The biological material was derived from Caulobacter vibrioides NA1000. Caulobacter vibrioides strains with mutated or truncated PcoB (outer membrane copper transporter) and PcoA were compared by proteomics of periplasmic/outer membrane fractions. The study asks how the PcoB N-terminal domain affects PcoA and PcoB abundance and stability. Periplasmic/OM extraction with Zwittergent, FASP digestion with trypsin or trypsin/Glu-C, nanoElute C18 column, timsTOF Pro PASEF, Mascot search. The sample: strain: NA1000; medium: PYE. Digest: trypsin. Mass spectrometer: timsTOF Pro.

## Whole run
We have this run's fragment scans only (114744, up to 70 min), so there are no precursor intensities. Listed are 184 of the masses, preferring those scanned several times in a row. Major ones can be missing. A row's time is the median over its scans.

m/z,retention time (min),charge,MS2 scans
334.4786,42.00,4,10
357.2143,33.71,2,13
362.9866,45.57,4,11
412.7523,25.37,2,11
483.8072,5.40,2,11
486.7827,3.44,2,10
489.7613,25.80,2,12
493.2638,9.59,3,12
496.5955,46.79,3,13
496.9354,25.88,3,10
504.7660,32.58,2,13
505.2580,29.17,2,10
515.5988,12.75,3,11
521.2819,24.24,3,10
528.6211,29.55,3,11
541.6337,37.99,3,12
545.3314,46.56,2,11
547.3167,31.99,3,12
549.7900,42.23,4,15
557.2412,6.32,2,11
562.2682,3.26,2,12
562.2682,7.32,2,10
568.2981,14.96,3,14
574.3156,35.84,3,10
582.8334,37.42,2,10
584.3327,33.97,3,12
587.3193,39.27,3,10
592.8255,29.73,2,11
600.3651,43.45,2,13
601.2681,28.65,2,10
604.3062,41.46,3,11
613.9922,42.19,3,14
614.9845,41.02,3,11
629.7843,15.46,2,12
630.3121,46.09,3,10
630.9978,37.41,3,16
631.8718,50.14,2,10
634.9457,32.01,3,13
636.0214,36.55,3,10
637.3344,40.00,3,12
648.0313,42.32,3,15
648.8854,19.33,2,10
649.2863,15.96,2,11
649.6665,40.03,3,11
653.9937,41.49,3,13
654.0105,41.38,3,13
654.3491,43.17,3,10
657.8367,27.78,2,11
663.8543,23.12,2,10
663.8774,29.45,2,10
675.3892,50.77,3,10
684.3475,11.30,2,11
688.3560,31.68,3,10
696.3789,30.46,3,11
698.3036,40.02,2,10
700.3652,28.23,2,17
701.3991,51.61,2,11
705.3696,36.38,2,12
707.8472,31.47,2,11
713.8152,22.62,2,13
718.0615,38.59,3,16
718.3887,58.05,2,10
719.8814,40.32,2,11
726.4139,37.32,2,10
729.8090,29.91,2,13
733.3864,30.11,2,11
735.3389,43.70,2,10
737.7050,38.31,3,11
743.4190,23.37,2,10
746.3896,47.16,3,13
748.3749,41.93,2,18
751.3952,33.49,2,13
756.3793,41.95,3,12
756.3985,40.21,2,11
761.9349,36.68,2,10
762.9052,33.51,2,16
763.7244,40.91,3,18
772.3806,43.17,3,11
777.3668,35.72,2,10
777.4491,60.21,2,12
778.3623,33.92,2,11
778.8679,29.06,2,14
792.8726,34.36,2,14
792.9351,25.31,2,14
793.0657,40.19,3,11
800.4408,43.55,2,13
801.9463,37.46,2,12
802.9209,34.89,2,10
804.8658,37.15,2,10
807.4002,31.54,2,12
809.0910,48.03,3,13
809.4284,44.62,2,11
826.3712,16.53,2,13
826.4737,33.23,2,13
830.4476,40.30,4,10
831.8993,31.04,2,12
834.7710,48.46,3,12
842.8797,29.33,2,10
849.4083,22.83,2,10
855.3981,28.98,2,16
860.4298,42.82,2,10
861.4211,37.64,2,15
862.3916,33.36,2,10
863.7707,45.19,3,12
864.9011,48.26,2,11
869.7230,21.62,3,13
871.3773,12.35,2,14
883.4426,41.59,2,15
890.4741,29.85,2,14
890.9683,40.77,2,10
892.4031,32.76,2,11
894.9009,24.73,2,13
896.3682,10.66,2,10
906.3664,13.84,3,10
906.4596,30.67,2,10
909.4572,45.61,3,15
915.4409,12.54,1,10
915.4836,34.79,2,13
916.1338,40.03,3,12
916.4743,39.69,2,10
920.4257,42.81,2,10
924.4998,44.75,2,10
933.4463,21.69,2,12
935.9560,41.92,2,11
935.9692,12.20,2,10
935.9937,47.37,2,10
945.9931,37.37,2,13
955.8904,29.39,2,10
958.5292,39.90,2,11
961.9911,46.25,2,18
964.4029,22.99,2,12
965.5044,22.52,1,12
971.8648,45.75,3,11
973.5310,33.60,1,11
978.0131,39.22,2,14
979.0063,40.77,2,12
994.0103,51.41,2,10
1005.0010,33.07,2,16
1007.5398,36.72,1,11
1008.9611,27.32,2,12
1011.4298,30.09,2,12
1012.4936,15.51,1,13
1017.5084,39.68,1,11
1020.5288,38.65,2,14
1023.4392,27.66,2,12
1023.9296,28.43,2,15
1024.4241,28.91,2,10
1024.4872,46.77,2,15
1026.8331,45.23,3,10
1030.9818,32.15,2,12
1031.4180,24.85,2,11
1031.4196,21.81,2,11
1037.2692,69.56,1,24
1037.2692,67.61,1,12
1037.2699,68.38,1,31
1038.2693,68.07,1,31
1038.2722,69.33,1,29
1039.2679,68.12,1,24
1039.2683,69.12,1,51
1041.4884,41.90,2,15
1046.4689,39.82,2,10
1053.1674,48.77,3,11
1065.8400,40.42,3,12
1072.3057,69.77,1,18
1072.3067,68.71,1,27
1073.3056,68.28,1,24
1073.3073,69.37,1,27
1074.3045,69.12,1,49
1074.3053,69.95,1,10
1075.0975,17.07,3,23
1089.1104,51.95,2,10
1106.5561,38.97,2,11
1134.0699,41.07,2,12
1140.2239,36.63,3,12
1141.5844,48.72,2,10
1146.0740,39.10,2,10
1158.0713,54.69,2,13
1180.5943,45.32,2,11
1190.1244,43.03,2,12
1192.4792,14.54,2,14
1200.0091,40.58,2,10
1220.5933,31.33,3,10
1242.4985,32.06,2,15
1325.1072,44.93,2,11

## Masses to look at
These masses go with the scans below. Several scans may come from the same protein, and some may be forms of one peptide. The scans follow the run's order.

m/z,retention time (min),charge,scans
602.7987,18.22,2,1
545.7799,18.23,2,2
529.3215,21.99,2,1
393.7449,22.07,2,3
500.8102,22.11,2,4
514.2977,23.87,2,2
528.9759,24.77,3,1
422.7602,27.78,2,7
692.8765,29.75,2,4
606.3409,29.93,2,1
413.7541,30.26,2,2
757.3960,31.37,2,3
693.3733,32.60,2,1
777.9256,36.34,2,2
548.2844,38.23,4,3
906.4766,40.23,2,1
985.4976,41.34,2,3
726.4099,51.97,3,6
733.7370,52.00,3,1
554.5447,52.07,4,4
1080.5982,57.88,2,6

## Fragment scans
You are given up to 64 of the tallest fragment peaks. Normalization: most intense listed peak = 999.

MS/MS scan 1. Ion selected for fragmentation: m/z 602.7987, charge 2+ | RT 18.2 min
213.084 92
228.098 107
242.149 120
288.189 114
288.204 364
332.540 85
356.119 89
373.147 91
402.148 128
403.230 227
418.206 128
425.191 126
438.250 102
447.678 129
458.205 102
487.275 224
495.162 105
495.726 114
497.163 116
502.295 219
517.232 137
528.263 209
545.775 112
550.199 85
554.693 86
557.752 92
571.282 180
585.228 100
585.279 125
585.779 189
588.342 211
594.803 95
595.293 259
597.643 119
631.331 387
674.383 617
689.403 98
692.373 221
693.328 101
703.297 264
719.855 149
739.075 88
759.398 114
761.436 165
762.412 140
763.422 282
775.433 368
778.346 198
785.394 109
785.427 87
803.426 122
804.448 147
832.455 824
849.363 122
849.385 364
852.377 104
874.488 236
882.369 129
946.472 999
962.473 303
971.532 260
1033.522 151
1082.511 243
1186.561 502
Marked peaks: 288.20: y2 | 403.23: y3 | 502.30: y4 | 674.38: y6 | 775.43: y7 | 832.46: y8 | 1033.52: y10 | 545.78: y11^2+ | 373.15: b4 | 703.30: b8 | 356.12: b4-NH3 | 585.23: b7-NH3
Match: NGSNGTATVDLR (confident)

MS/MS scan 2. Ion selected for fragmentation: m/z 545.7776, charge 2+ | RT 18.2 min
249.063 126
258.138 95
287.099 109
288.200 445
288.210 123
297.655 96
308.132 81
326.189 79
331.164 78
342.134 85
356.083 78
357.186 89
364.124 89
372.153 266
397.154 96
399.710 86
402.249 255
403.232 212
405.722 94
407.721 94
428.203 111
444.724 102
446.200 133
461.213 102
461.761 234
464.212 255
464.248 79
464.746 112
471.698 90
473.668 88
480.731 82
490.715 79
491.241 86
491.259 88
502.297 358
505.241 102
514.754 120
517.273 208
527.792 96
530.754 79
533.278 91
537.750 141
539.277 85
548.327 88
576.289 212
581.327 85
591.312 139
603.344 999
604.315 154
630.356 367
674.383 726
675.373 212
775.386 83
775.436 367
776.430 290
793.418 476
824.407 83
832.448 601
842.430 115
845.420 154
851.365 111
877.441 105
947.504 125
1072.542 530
Against scan 1, the neutral mass is about 114.04 Da lighter. The peaks in common include that scan's y2, y3, y4, y6, y7 and y8.
Marked peaks: 288.20: y2 | 403.23: y3 | 502.30: y4 | 603.34: y5 | 674.38: y6 | 775.44: y7 | 832.45: y8 | 517.27: y10^2+ | 407.72: y8-H2O^2+ | 464.75: y9-H2O^2+
Match: GSNGTATVDLR (confident)

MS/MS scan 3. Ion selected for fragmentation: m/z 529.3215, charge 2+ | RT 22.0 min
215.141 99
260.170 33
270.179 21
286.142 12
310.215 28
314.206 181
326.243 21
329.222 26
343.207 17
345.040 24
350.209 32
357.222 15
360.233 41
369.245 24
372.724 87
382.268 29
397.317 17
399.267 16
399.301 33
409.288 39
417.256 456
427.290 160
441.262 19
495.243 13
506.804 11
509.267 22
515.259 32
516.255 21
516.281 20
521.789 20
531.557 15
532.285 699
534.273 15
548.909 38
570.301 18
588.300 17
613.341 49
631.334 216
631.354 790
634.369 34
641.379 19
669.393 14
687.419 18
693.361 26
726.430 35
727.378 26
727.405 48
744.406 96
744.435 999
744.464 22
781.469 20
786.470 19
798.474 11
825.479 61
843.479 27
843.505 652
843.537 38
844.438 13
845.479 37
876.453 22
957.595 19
Marked peaks: 360.23: y2 | 417.26: y3 | 532.29: y4 | 631.35: y5 | 744.44: y6 | 372.72: y6^2+ | 843.51: y7 | 215.14: b2 | 314.21: b3 | 427.29: b4 | 641.38: b6 | 343.21: y2-NH3 | 515.26: y4-NH3 | 613.34: y5-H2O | 726.43: y6-H2O | 727.41: y6-NH3 | 825.48: y7-H2O | 409.29: b4-H2O | 326.24: int LVL
Match: TLVLVDGK(+57.02)R (leaning)

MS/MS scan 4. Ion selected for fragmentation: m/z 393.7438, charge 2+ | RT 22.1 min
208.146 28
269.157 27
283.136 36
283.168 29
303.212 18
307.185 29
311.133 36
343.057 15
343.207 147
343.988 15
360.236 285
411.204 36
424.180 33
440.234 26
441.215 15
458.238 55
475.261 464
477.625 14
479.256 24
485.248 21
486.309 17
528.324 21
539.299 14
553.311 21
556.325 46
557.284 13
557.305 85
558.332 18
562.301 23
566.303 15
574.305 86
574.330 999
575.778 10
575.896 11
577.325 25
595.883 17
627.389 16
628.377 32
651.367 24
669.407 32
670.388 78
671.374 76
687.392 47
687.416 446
Marked peaks: 303.21: y2 | 360.24: y3 | 475.26: y4 | 574.33: y5 | 687.42: y6 | 343.21: y3-NH3 | 458.24: y4-NH3 | 556.33: y5-H2O | 557.31: y5-NH3 | 669.41: y6-H2O | 670.39: y6-NH3
Match: VLVDGKR (confident)

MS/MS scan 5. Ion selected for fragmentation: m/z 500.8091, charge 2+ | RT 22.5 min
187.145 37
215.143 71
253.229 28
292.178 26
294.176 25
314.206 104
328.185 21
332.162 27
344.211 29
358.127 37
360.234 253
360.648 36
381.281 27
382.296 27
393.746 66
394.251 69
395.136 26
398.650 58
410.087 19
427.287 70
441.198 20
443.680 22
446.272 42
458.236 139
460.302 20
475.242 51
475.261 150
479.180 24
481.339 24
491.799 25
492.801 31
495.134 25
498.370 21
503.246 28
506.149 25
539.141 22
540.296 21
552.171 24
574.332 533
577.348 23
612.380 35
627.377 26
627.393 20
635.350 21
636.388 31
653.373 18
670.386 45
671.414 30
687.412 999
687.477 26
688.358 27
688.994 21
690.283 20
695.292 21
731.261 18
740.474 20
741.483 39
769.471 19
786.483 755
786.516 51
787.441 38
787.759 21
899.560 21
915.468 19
Relative to scan 4, this peptide measures about 214.13 Da heavier. Recurring here: scan 4's y3, y4, y5 and y6.
Marked peaks: 360.23: y3 | 475.26: y4 | 574.33: y5 | 687.41: y6 | 344.21: y6^2+ | 786.48: y7 | 393.75: y7^2+ | 899.56: y8 | 215.14: b2 | 314.21: b3 | 427.29: b4 | 458.24: y4-NH3 | 670.39: y6-NH3 | 187.15: a2 | 491.80: prec-H2O^2+ | 328.19: int LVD
Match: TLVLVDGKR (confident)

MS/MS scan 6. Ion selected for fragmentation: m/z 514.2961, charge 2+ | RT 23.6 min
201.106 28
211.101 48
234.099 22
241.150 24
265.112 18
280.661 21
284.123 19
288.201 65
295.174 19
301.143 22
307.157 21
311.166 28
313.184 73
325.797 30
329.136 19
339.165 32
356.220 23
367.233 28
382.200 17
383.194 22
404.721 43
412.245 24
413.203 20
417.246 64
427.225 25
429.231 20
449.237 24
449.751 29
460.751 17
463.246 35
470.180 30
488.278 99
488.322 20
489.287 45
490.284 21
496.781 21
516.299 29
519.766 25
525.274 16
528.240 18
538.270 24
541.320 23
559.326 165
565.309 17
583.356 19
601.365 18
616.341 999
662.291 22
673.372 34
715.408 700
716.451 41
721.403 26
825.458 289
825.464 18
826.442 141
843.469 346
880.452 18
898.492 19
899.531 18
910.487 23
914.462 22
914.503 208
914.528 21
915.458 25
Marked peaks: 288.20: y2 | 417.25: y3 | 488.28: y4 | 559.33: y5 | 616.34: y6 | 715.41: y7 | 843.47: y8 | 914.50: y9 | 313.18: b3 | 541.32: y5-H2O | 825.46: y8-H2O | 826.44: y8-NH3 | 449.24: y9-NH3^2+ | 295.17: b3-H2O
Match: IAQVGAAELR (confident)

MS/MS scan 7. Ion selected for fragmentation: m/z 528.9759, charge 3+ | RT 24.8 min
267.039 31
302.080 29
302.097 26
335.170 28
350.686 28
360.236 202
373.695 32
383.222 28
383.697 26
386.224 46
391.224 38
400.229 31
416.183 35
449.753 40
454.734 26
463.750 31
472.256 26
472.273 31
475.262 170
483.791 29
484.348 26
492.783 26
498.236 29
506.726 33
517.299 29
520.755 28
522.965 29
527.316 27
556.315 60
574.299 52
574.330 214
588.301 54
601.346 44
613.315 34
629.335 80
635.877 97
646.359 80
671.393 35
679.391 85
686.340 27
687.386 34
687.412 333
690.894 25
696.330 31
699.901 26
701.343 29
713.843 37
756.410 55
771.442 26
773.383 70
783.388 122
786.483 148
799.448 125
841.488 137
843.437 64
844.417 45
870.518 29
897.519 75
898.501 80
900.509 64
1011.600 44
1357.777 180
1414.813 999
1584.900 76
Relative to scan 5, the neutral mass is about 584.30 Da heavier. Recurring here: scan 5's y3, y4, y5, y6 and y7. Moved by the same mass: scan 5's b2 to 799.45 (b8 here), b3 to 898.50 (b9 here), b4 to 1011.60 (b10 here).
Marked peaks: 360.24: y3 | 475.26: y4 | 574.33: y5 | 687.41: y6 | 786.48: y7 | 635.88: y11^2+ | 1357.78: y12 | 679.39: y12^2+ | 1414.81: y13 | 472.27: y13^3+ | 799.45: b8 | 400.23: b8^2+ | 898.50: b9 | 449.75: b9^2+ | 1011.60: b10 | 556.32: y5-H2O | 335.17: b7-NH3^2+ | 391.22: b8-H2O^2+ | 771.44: a8 | 870.52: a9 | 522.97: prec-H2O^3+
Match: GLGSNRTLVLVDGKR (confident)

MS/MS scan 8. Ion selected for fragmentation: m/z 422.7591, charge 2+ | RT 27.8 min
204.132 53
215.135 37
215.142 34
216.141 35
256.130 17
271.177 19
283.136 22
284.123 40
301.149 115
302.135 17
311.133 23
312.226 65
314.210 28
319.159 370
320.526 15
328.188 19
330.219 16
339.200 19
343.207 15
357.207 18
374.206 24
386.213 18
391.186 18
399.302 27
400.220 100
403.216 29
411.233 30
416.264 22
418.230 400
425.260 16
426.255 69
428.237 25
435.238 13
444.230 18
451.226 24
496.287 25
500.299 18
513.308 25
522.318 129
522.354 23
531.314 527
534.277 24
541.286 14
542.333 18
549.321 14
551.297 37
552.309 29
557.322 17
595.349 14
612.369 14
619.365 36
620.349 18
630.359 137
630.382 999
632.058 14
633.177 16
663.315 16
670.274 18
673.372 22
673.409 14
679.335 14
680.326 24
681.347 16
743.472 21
Against scan 5, this peptide measures about 156.10 Da lighter. The peaks in common include scan 5's b2 and b3. Shifted by that mass: that scan's y3 to 204.13 (y2 here), y4 to 319.16 (y3 here), y5 to 418.23 (y4 here), y6 to 531.31 (y5 here), y7 to 630.38 (y6 here).
Marked peaks: 204.13: y2 | 319.16: y3 | 418.23: y4 | 531.31: y5 | 630.38: y6 | 743.47: y7 | 215.14: b2 | 314.21: b3 | 301.15: y3-H2O | 302.14: y3-NH3 | 400.22: y4-H2O | 513.31: y5-H2O | 612.37: y6-H2O | 312.23: int VLV | 328.19: int LVD
Match: TLVLVDGK (confident)

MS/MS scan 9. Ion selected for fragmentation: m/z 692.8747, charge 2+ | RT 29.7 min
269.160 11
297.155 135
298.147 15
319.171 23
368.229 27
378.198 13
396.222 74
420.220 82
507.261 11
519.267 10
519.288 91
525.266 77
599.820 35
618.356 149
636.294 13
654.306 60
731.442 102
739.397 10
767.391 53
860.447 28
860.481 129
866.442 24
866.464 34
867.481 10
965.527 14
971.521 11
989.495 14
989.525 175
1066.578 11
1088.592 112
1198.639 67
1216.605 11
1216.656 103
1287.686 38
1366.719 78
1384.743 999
Marked peaks: 319.17: y3 | 420.22: y4 | 519.29: y5 | 618.36: y6 | 731.44: y7 | 860.48: y8 | 989.53: y9 | 1088.59: y10 | 1216.66: y11 | 1287.69: y12 | 297.16: b3 | 396.22: b4 | 525.27: b5 | 654.31: b6 | 767.39: b7 | 866.46: b8 | 965.53: b9 | 1066.58: b10 | 971.52: y9-H2O | 1198.64: y11-H2O | 599.82: y11-H2O^2+ | 507.26: b5-H2O | 636.29: b6-H2O | 269.16: a3 | 368.23: a4 | 739.40: a7 | 1384.74: prec
Match: PAQVEEIVVTGSR (confident)

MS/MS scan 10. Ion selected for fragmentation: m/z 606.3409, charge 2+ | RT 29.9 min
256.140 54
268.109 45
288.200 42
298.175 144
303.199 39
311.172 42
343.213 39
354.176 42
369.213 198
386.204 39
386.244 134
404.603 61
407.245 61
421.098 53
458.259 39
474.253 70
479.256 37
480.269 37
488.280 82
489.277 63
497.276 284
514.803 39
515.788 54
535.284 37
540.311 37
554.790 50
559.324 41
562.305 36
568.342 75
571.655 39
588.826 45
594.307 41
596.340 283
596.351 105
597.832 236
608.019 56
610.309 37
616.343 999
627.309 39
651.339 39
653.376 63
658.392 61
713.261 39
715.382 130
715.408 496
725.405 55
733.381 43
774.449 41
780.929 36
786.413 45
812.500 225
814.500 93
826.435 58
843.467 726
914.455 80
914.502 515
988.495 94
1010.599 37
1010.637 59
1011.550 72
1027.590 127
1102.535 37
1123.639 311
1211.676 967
Against scan 6, the neutral mass is about 184.09 Da heavier. The peaks in common include that scan's y2, y4, y5, y6, y7, y8 and y9. Moved by the same mass: scan 6's b3 to 497.28 (b5 here).
Marked peaks: 288.20: y2 | 488.28: y4 | 559.32: y5 | 616.34: y6 | 715.41: y7 | 843.47: y8 | 914.50: y9 | 1027.59: y10 | 298.18: b3 | 369.21: b4 | 497.28: b5 | 596.34: b6 | 826.44: y8-NH3 | 479.26: b5-H2O | 568.34: a6 | 597.83: prec-NH3^2+ | 1211.68: prec
Match: SPIAQVGAAELR (confident)

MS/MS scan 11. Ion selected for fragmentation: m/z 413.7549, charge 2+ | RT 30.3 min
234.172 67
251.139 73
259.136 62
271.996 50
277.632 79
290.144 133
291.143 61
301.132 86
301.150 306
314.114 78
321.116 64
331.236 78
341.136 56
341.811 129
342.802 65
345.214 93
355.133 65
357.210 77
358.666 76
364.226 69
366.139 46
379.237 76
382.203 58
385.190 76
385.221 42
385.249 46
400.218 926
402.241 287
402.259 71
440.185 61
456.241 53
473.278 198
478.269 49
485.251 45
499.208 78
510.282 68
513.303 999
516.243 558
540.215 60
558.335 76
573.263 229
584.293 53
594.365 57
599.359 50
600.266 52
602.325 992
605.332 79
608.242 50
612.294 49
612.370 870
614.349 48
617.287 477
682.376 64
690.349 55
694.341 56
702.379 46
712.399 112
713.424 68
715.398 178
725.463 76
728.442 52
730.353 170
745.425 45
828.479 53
Against scan 8, this peptide measures about 18.01 Da lighter. Shifted by that mass: that scan's y3 to 301.15, y4 to 400.22, y5 to 513.30, y6 to 612.37.
Marked peaks: 301.15: y3 | 400.22: y4 | 513.30: y5 | 612.37: y6 | 594.37: y6-H2O
Match: TLVLVD(-18.01)GK (fairly confident)

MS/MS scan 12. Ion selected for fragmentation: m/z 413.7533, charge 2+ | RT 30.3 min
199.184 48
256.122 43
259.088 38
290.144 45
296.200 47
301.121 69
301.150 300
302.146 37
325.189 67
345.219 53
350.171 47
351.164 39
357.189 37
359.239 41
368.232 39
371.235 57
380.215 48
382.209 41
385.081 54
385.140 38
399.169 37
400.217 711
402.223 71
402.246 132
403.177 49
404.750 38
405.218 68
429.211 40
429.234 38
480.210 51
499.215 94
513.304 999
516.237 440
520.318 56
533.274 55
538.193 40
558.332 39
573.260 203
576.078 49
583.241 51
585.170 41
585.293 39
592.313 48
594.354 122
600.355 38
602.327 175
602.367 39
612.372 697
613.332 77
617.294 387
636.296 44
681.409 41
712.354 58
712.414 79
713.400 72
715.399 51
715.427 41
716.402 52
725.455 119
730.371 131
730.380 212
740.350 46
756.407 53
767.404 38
The same precursor as scan 11 and at about the same time. Shared peaks include that scan's y3, y4, y5 and y6.
Marked peaks: 301.15: y3 | 400.22: y4 | 513.30: y5 | 612.37: y6 | 725.46: y7 | 382.21: y4-H2O | 296.20: b3-H2O | 404.75: prec-H2O^2+
Match: TLVLVD(-18.01)GK (fairly confident)

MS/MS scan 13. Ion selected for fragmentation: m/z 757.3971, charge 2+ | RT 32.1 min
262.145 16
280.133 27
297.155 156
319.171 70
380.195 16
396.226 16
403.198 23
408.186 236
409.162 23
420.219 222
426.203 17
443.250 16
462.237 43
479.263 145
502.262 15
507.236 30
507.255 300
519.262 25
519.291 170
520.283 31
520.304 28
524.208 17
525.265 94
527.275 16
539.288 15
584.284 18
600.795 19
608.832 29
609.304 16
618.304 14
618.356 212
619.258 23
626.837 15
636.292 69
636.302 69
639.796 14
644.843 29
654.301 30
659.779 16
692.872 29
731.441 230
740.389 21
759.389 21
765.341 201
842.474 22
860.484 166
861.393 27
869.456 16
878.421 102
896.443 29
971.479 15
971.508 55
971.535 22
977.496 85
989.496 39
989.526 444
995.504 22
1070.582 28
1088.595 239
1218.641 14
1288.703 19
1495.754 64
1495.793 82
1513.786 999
Relative to scan 9, the neutral mass is about 129.04 Da heavier. The peaks in common include scan 9's y3, y4, y5, y6, y7, y8, y9 and y10. Moved by the same mass: scan 9's b3 to 426.20 (b4 here), b4 to 525.27 (b5 here), b5 to 654.30 (b6 here), b7 to 896.44 (b8 here), b8 to 995.50 (b9 here).
Marked peaks: 319.17: y3 | 420.22: y4 | 519.29: y5 | 618.36: y6 | 731.44: y7 | 860.48: y8 | 989.53: y9 | 1088.60: y10 | 608.83: y11^2+ | 692.87: y13^2+ | 426.20: b4 | 525.27: b5 | 654.30: b6 | 896.44: b8 | 995.50: b9 | 403.20: y4-NH3 | 502.26: y5-NH3 | 842.47: y8-H2O | 971.51: y9-H2O | 1070.58: y10-H2O | 280.13: b3-H2O | 408.19: b4-H2O | 507.26: b5-H2O | 636.30: b6-H2O | 765.34: b7-H2O | 878.42: b8-H2O | 977.50: b9-H2O | 1513.79: prec | 297.16: int PAQ | 396.23: int PAQV
Match: EPAQVEEIVVTGSR (confident)

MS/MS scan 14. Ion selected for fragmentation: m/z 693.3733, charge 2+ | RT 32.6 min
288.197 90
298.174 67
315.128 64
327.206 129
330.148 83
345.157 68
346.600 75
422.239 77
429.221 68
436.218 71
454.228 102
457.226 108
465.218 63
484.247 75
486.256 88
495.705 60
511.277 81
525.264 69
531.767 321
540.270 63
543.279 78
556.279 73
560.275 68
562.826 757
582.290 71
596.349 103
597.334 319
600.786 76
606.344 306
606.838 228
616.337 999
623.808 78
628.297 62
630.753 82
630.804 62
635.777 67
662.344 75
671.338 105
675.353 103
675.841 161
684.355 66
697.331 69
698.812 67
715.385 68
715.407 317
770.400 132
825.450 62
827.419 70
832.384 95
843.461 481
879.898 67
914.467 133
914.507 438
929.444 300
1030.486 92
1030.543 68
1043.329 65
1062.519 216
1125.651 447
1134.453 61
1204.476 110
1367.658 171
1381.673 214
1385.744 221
Compared with scan 10, this peptide measures about 174.06 Da heavier. Shared peaks include scan 10's y6, y7, y8 and y9. Moved by the same mass: that scan's b4 to 543.28 (b6 here), b5 to 671.34 (b7 here), b6 to 770.40 (b8 here).
Marked peaks: 616.34: y6 | 715.41: y7 | 843.46: y8 | 422.24: y8^2+ | 914.51: y9 | 562.83: y11^2+ | 606.34: y12^2+ | 543.28: b6 | 671.34: b7 | 770.40: b8 | 827.42: b9 | 825.45: y8-H2O | 597.33: y12-H2O^2+ | 454.23: b5-H2O | 525.26: b6-H2O | 684.36: prec-H2O^2+ | 1385.74: prec | 298.17: int SPI
Match: SSSPIAQVGAAELR (confident)

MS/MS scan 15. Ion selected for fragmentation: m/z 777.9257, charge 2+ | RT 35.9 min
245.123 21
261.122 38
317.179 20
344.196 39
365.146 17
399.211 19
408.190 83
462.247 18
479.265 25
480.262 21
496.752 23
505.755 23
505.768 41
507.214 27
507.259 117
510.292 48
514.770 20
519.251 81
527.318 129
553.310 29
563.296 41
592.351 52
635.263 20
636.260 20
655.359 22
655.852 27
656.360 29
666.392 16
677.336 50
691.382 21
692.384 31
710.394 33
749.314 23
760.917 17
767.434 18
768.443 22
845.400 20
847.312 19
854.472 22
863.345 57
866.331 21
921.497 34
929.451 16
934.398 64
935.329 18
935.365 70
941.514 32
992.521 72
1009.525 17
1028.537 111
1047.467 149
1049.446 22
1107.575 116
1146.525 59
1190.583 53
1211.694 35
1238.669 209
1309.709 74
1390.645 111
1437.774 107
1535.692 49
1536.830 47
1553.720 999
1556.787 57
Marked peaks: 317.18: y3 | 527.32: y5 | 553.31: b5 | 666.39: b6 | 767.43: b7 | 854.47: b8 | 941.51: b9 | 1028.54: b10 | 514.77: b10^2+ | 563.30: b11^2+ | 1238.67: b12 | 1309.71: b13 | 655.36: b13^2+ | 1437.77: b14 | 510.29: y5-NH3 | 462.25: b9-H2O^2+ | 505.77: b10-H2O^2+ | 1107.58: b11-H2O | 710.39: b14-H2O^2+
Match: IARPDLTSSSPIAQV (confident)

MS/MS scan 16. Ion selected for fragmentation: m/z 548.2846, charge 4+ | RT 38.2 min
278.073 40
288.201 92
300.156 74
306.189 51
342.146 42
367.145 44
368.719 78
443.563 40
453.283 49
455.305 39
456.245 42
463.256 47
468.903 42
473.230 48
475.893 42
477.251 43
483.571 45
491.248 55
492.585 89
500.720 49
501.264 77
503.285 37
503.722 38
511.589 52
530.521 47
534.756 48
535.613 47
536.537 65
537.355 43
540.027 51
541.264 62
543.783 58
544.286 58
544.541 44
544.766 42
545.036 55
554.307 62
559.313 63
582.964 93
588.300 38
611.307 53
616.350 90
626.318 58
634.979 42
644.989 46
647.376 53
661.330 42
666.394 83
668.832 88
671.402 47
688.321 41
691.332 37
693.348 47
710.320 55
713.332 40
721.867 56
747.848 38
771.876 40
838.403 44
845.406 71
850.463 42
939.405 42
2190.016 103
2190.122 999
Marked peaks: no assignments
Match: not identified

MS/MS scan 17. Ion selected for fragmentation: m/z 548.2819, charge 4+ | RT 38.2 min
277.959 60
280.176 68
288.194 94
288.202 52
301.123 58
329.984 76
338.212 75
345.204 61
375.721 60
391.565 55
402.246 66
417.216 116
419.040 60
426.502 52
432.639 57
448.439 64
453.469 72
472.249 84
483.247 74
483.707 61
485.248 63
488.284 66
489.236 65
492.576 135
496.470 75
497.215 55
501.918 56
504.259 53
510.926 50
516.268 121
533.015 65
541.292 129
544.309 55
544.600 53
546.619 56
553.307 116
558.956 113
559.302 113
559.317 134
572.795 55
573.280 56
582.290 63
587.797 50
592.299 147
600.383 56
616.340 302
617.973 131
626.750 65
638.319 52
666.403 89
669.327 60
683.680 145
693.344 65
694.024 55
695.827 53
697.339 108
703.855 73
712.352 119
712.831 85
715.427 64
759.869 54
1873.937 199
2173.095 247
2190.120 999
Marked peaks: no assignments
Match: unidentified

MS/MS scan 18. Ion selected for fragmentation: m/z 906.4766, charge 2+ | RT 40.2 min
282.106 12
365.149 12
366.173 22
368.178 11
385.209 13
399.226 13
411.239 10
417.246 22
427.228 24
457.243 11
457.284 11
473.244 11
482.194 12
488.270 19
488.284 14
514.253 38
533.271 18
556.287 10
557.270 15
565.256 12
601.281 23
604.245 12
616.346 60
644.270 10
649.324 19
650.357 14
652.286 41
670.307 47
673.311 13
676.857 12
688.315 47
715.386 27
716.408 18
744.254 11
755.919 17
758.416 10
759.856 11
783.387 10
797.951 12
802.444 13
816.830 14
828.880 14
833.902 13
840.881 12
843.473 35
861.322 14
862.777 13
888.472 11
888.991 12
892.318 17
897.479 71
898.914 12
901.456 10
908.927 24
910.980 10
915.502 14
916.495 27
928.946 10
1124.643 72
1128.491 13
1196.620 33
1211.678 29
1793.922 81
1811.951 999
Against scan 14, this peptide measures about 426.21 Da heavier. Shared peaks include that scan's y6 and y8. Shifted by that mass: that scan's b8 to 1196.62 (b12 here).
Marked peaks: 417.25: y3 | 488.28: y4 | 616.35: y6 | 843.47: y8 | 1124.64: y11 | 1211.68: y12 | 514.25: b5 | 601.28: b6 | 688.32: b7 | 1196.62: b12 | 670.31: b7-H2O | 897.48: prec-H2O^2+ | 1811.95: prec | 385.21: int SSPI
Match: PDLTSSSPIAQVGAAELR (fairly confident)

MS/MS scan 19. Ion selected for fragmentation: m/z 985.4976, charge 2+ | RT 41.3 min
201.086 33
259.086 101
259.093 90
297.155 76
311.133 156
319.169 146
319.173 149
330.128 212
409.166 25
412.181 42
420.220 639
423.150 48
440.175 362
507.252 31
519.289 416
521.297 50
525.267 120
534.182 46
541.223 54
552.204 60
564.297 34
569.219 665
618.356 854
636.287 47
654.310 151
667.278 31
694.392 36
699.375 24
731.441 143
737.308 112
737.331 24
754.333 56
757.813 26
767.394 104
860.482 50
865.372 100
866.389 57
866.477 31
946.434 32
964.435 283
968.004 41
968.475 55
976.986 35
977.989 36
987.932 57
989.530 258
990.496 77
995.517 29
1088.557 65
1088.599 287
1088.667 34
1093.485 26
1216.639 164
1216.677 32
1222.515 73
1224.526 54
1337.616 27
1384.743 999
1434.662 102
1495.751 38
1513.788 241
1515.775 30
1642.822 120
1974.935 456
Compared with scan 13, this peptide measures about 456.20 Da heavier. The peaks in common include scan 13's y3, y4, y5, y6, y7, y8, y9 and y10.
Marked peaks: 319.17: y3 | 420.22: y4 | 519.29: y5 | 618.36: y6 | 731.44: y7 | 860.48: y8 | 989.53: y9 | 1088.60: y10 | 1384.74: y13 | 1513.79: y14 | 1642.82: y15 | 754.33: b7 | 311.13: b3-NH3 | 440.18: b4-NH3 | 569.22: b5-NH3 | 737.31: b7-NH3 | 865.37: b8-NH3 | 964.44: b9-NH3 | 1093.49: b10-NH3 | 1222.52: b11-NH3 | 1434.66: b13-NH3 | 976.99: prec-NH3^2+ | 201.09: int AE | 259.09: int EE | 297.16: int PAQ | 330.13: int AEE | 525.27: int PAQVE | 654.31: int PAQVEE
Match: QQAEEPAQVEEIVVTGSR (confident)

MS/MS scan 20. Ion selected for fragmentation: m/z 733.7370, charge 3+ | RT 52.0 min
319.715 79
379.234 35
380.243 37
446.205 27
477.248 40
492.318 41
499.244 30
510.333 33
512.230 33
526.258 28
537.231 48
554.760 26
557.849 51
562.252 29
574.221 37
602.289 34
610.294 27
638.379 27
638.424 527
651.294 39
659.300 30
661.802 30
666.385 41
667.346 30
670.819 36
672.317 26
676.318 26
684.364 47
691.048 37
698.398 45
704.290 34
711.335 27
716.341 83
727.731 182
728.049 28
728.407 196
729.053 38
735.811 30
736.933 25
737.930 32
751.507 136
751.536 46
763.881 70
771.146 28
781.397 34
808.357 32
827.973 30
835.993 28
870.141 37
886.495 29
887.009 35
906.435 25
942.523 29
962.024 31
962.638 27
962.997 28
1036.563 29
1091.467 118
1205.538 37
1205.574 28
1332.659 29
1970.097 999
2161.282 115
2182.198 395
Marked peaks: 638.42: y6 | 319.72: y6^2+ | 751.51: y7 | 886.50: y17^2+ | 1970.10: y19 | 691.05: y20^3+ | 512.23: b5-NH3 | 711.34: b7-NH3 | 1091.47: b11-NH3 | 727.73: prec-H2O^3+ | 379.23: int IPPA | 492.32: int PPALI
Match: QTPTTQAGSVDLNLIPPALIK, carrying a sodium ion in place of a proton (+21.982 Da) at an undetermined site (tentative)

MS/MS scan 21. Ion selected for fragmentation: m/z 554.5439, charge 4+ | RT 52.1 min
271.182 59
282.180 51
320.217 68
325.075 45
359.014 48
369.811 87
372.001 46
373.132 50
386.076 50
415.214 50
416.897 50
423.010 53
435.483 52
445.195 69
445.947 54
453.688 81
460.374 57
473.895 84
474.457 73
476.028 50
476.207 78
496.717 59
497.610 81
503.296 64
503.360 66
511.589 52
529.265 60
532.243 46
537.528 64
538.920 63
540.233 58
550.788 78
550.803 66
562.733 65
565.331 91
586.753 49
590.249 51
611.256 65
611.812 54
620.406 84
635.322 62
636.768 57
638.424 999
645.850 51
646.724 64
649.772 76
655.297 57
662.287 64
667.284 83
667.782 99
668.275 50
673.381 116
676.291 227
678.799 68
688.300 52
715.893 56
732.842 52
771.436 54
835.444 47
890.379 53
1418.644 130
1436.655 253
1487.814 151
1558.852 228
Marked peaks: 638.42: y6 | 715.89: y13^2+ | 1487.81: y14 | 1558.85: y15 | 529.27: b5 | 835.44: y16-NH3^2+ | 282.18: int PAL
Match: QTPTTQAGSVDLNLIPPALIK + a calcium ion in place of two protons (+37.947 Da) (site open) (tentative)

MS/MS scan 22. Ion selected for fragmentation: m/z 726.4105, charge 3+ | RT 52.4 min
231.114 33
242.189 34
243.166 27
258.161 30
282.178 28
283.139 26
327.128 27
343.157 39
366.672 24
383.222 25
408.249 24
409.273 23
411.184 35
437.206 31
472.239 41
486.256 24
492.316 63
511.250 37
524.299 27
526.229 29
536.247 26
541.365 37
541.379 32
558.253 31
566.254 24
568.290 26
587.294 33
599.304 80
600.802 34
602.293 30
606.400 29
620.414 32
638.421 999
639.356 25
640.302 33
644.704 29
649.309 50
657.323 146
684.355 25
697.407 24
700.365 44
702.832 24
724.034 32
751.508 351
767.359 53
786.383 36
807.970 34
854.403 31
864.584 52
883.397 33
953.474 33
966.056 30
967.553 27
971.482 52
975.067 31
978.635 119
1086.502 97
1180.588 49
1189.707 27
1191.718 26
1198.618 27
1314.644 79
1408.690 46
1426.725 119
Marked peaks: 541.37: y5 | 638.42: y6 | 751.51: y7 | 864.58: y8 | 978.64: y9 | 657.32: b6 | 971.48: b10 | 1086.50: b11 | 1426.73: b14 | 243.17: y2-NH3 | 1189.71: y11-NH3 | 966.06: y19-NH3^2+ | 411.18: b4-NH3 | 511.25: b5-H2O | 640.30: b6-NH3 | 767.36: b8-H2O | 854.40: b9-H2O | 953.47: b10-H2O | 1408.69: b14-H2O | 492.32: int PPALI
Match: QTPTTQAGSVDLNLIPPALIK (fairly confident)

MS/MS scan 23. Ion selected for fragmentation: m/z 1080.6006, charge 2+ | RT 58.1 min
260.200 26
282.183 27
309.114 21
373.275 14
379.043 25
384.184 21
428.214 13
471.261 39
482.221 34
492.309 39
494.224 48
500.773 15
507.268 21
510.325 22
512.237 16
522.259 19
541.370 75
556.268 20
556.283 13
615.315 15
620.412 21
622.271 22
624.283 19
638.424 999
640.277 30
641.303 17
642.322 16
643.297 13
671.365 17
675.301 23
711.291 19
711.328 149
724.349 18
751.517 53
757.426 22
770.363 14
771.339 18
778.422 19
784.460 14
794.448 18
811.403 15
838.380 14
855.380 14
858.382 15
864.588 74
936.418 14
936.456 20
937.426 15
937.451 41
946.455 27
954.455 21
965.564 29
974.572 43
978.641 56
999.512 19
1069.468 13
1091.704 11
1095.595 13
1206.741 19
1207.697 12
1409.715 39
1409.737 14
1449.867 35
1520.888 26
Compared with scan 22, the neutral mass is about 17.02 Da lighter. The peaks in common include scan 22's y5, y6, y7, y8 and y9. Moved by the same mass: scan 22's b10 to 954.46, b11 to 1069.47, b14 to 1409.72.
Marked peaks: 260.20: y2 | 373.28: y3 | 541.37: y5 | 638.42: y6 | 751.52: y7 | 864.59: y8 | 978.64: y9 | 1091.70: y10 | 1206.74: y11 | 1449.87: y14 | 1520.89: y15 | 974.57: y19^2+ | 512.24: b5 | 711.33: b7 | 855.38: b9 | 954.46: b10 | 1069.47: b11 | 1409.72: b14 | 965.56: y19-H2O^2+ | 494.22: b5-H2O | 622.27: b6-H2O | 936.46: b10-H2O | 937.43: b10-NH3 | 282.18: int PAL | 428.21: int PTTQ | 556.27: int PTTQAG
Match: (-17.03)-QTPTTQAGSVDLNLIPPALIK (confident)

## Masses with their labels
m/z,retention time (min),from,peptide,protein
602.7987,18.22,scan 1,NGSNGTATVDLR,TonB-dependent receptor (A0A0H3CBS1)
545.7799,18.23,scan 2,GSNGTATVDLR,TonB-dependent receptor (A0A0H3CBS1)
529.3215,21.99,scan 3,TLVLVDGK(+57.02)R (uncertain),"TonB-dependent receptor (A0A0H3CBS1), if the peptide is right"
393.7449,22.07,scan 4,VLVDGKR,TonB-dependent receptor (A0A0H3CBS1)
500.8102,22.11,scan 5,TLVLVDGKR,TonB-dependent receptor (A0A0H3CBS1)
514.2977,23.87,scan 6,IAQVGAAELR,TonB-dependent receptor (A0A0H3CBS1)
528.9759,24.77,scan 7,GLGSNRTLVLVDGKR,TonB-dependent receptor (A0A0H3CBS1)
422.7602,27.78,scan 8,TLVLVDGK,TonB-dependent receptor (A0A0H3CBS1)
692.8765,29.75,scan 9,PAQVEEIVVTGSR,TonB-dependent receptor (A0A0H3CBS1)
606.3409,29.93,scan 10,SPIAQVGAAELR,TonB-dependent receptor (A0A0H3CBS1)
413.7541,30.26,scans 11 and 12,TLVLVD(-18.01)GK,TonB-dependent receptor (A0A0H3CBS1)
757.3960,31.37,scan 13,EPAQVEEIVVTGSR,TonB-dependent receptor (A0A0H3CBS1)
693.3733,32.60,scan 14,SSSPIAQVGAAELR,TonB-dependent receptor (A0A0H3CBS1)
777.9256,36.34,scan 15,IARPDLTSSSPIAQV,TonB-dependent receptor (A0A0H3CBS1)
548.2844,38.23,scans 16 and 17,unlabelled,-
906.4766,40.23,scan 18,PDLTSSSPIAQVGAAELR,TonB-dependent receptor (A0A0H3CBS1)
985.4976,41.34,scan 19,QQAEEPAQVEEIVVTGSR,TonB-dependent receptor (A0A0H3CBS1)
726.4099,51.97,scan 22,QTPTTQAGSVDLNLIPPALIK,TonB-dependent receptor (A0A0H3CBS1)
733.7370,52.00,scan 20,"QTPTTQAGSVDLNLIPPALIK and a sodium ion in place of a proton (+21.982 Da), position not fixed by the fragments (only a guess)","TonB-dependent receptor (A0A0H3CBS1), if the peptide is right"
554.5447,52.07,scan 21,"QTPTTQAGSVDLNLIPPALIK, carrying a calcium ion in place of two protons (+37.947 Da) at an undetermined site (only a guess)","TonB-dependent receptor (A0A0H3CBS1), if the peptide is right"
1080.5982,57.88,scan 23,(-17.03)-QTPTTQAGSVDLNLIPPALIK,TonB-dependent receptor (A0A0H3CBS1)

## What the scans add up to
- Scans 1, 2, 4, 5, 6, 7, 8, 9, 10, 11, 12, 13, 14, 15, 18, 19, 22 and 23: 15 peptides of TonB-dependent receptor (CCNA_02910, A0A0H3CBS1). These scans cover residues 30-68 and 95-142 of its 979 residues. Scans 3, 20 and 21 may belong here too.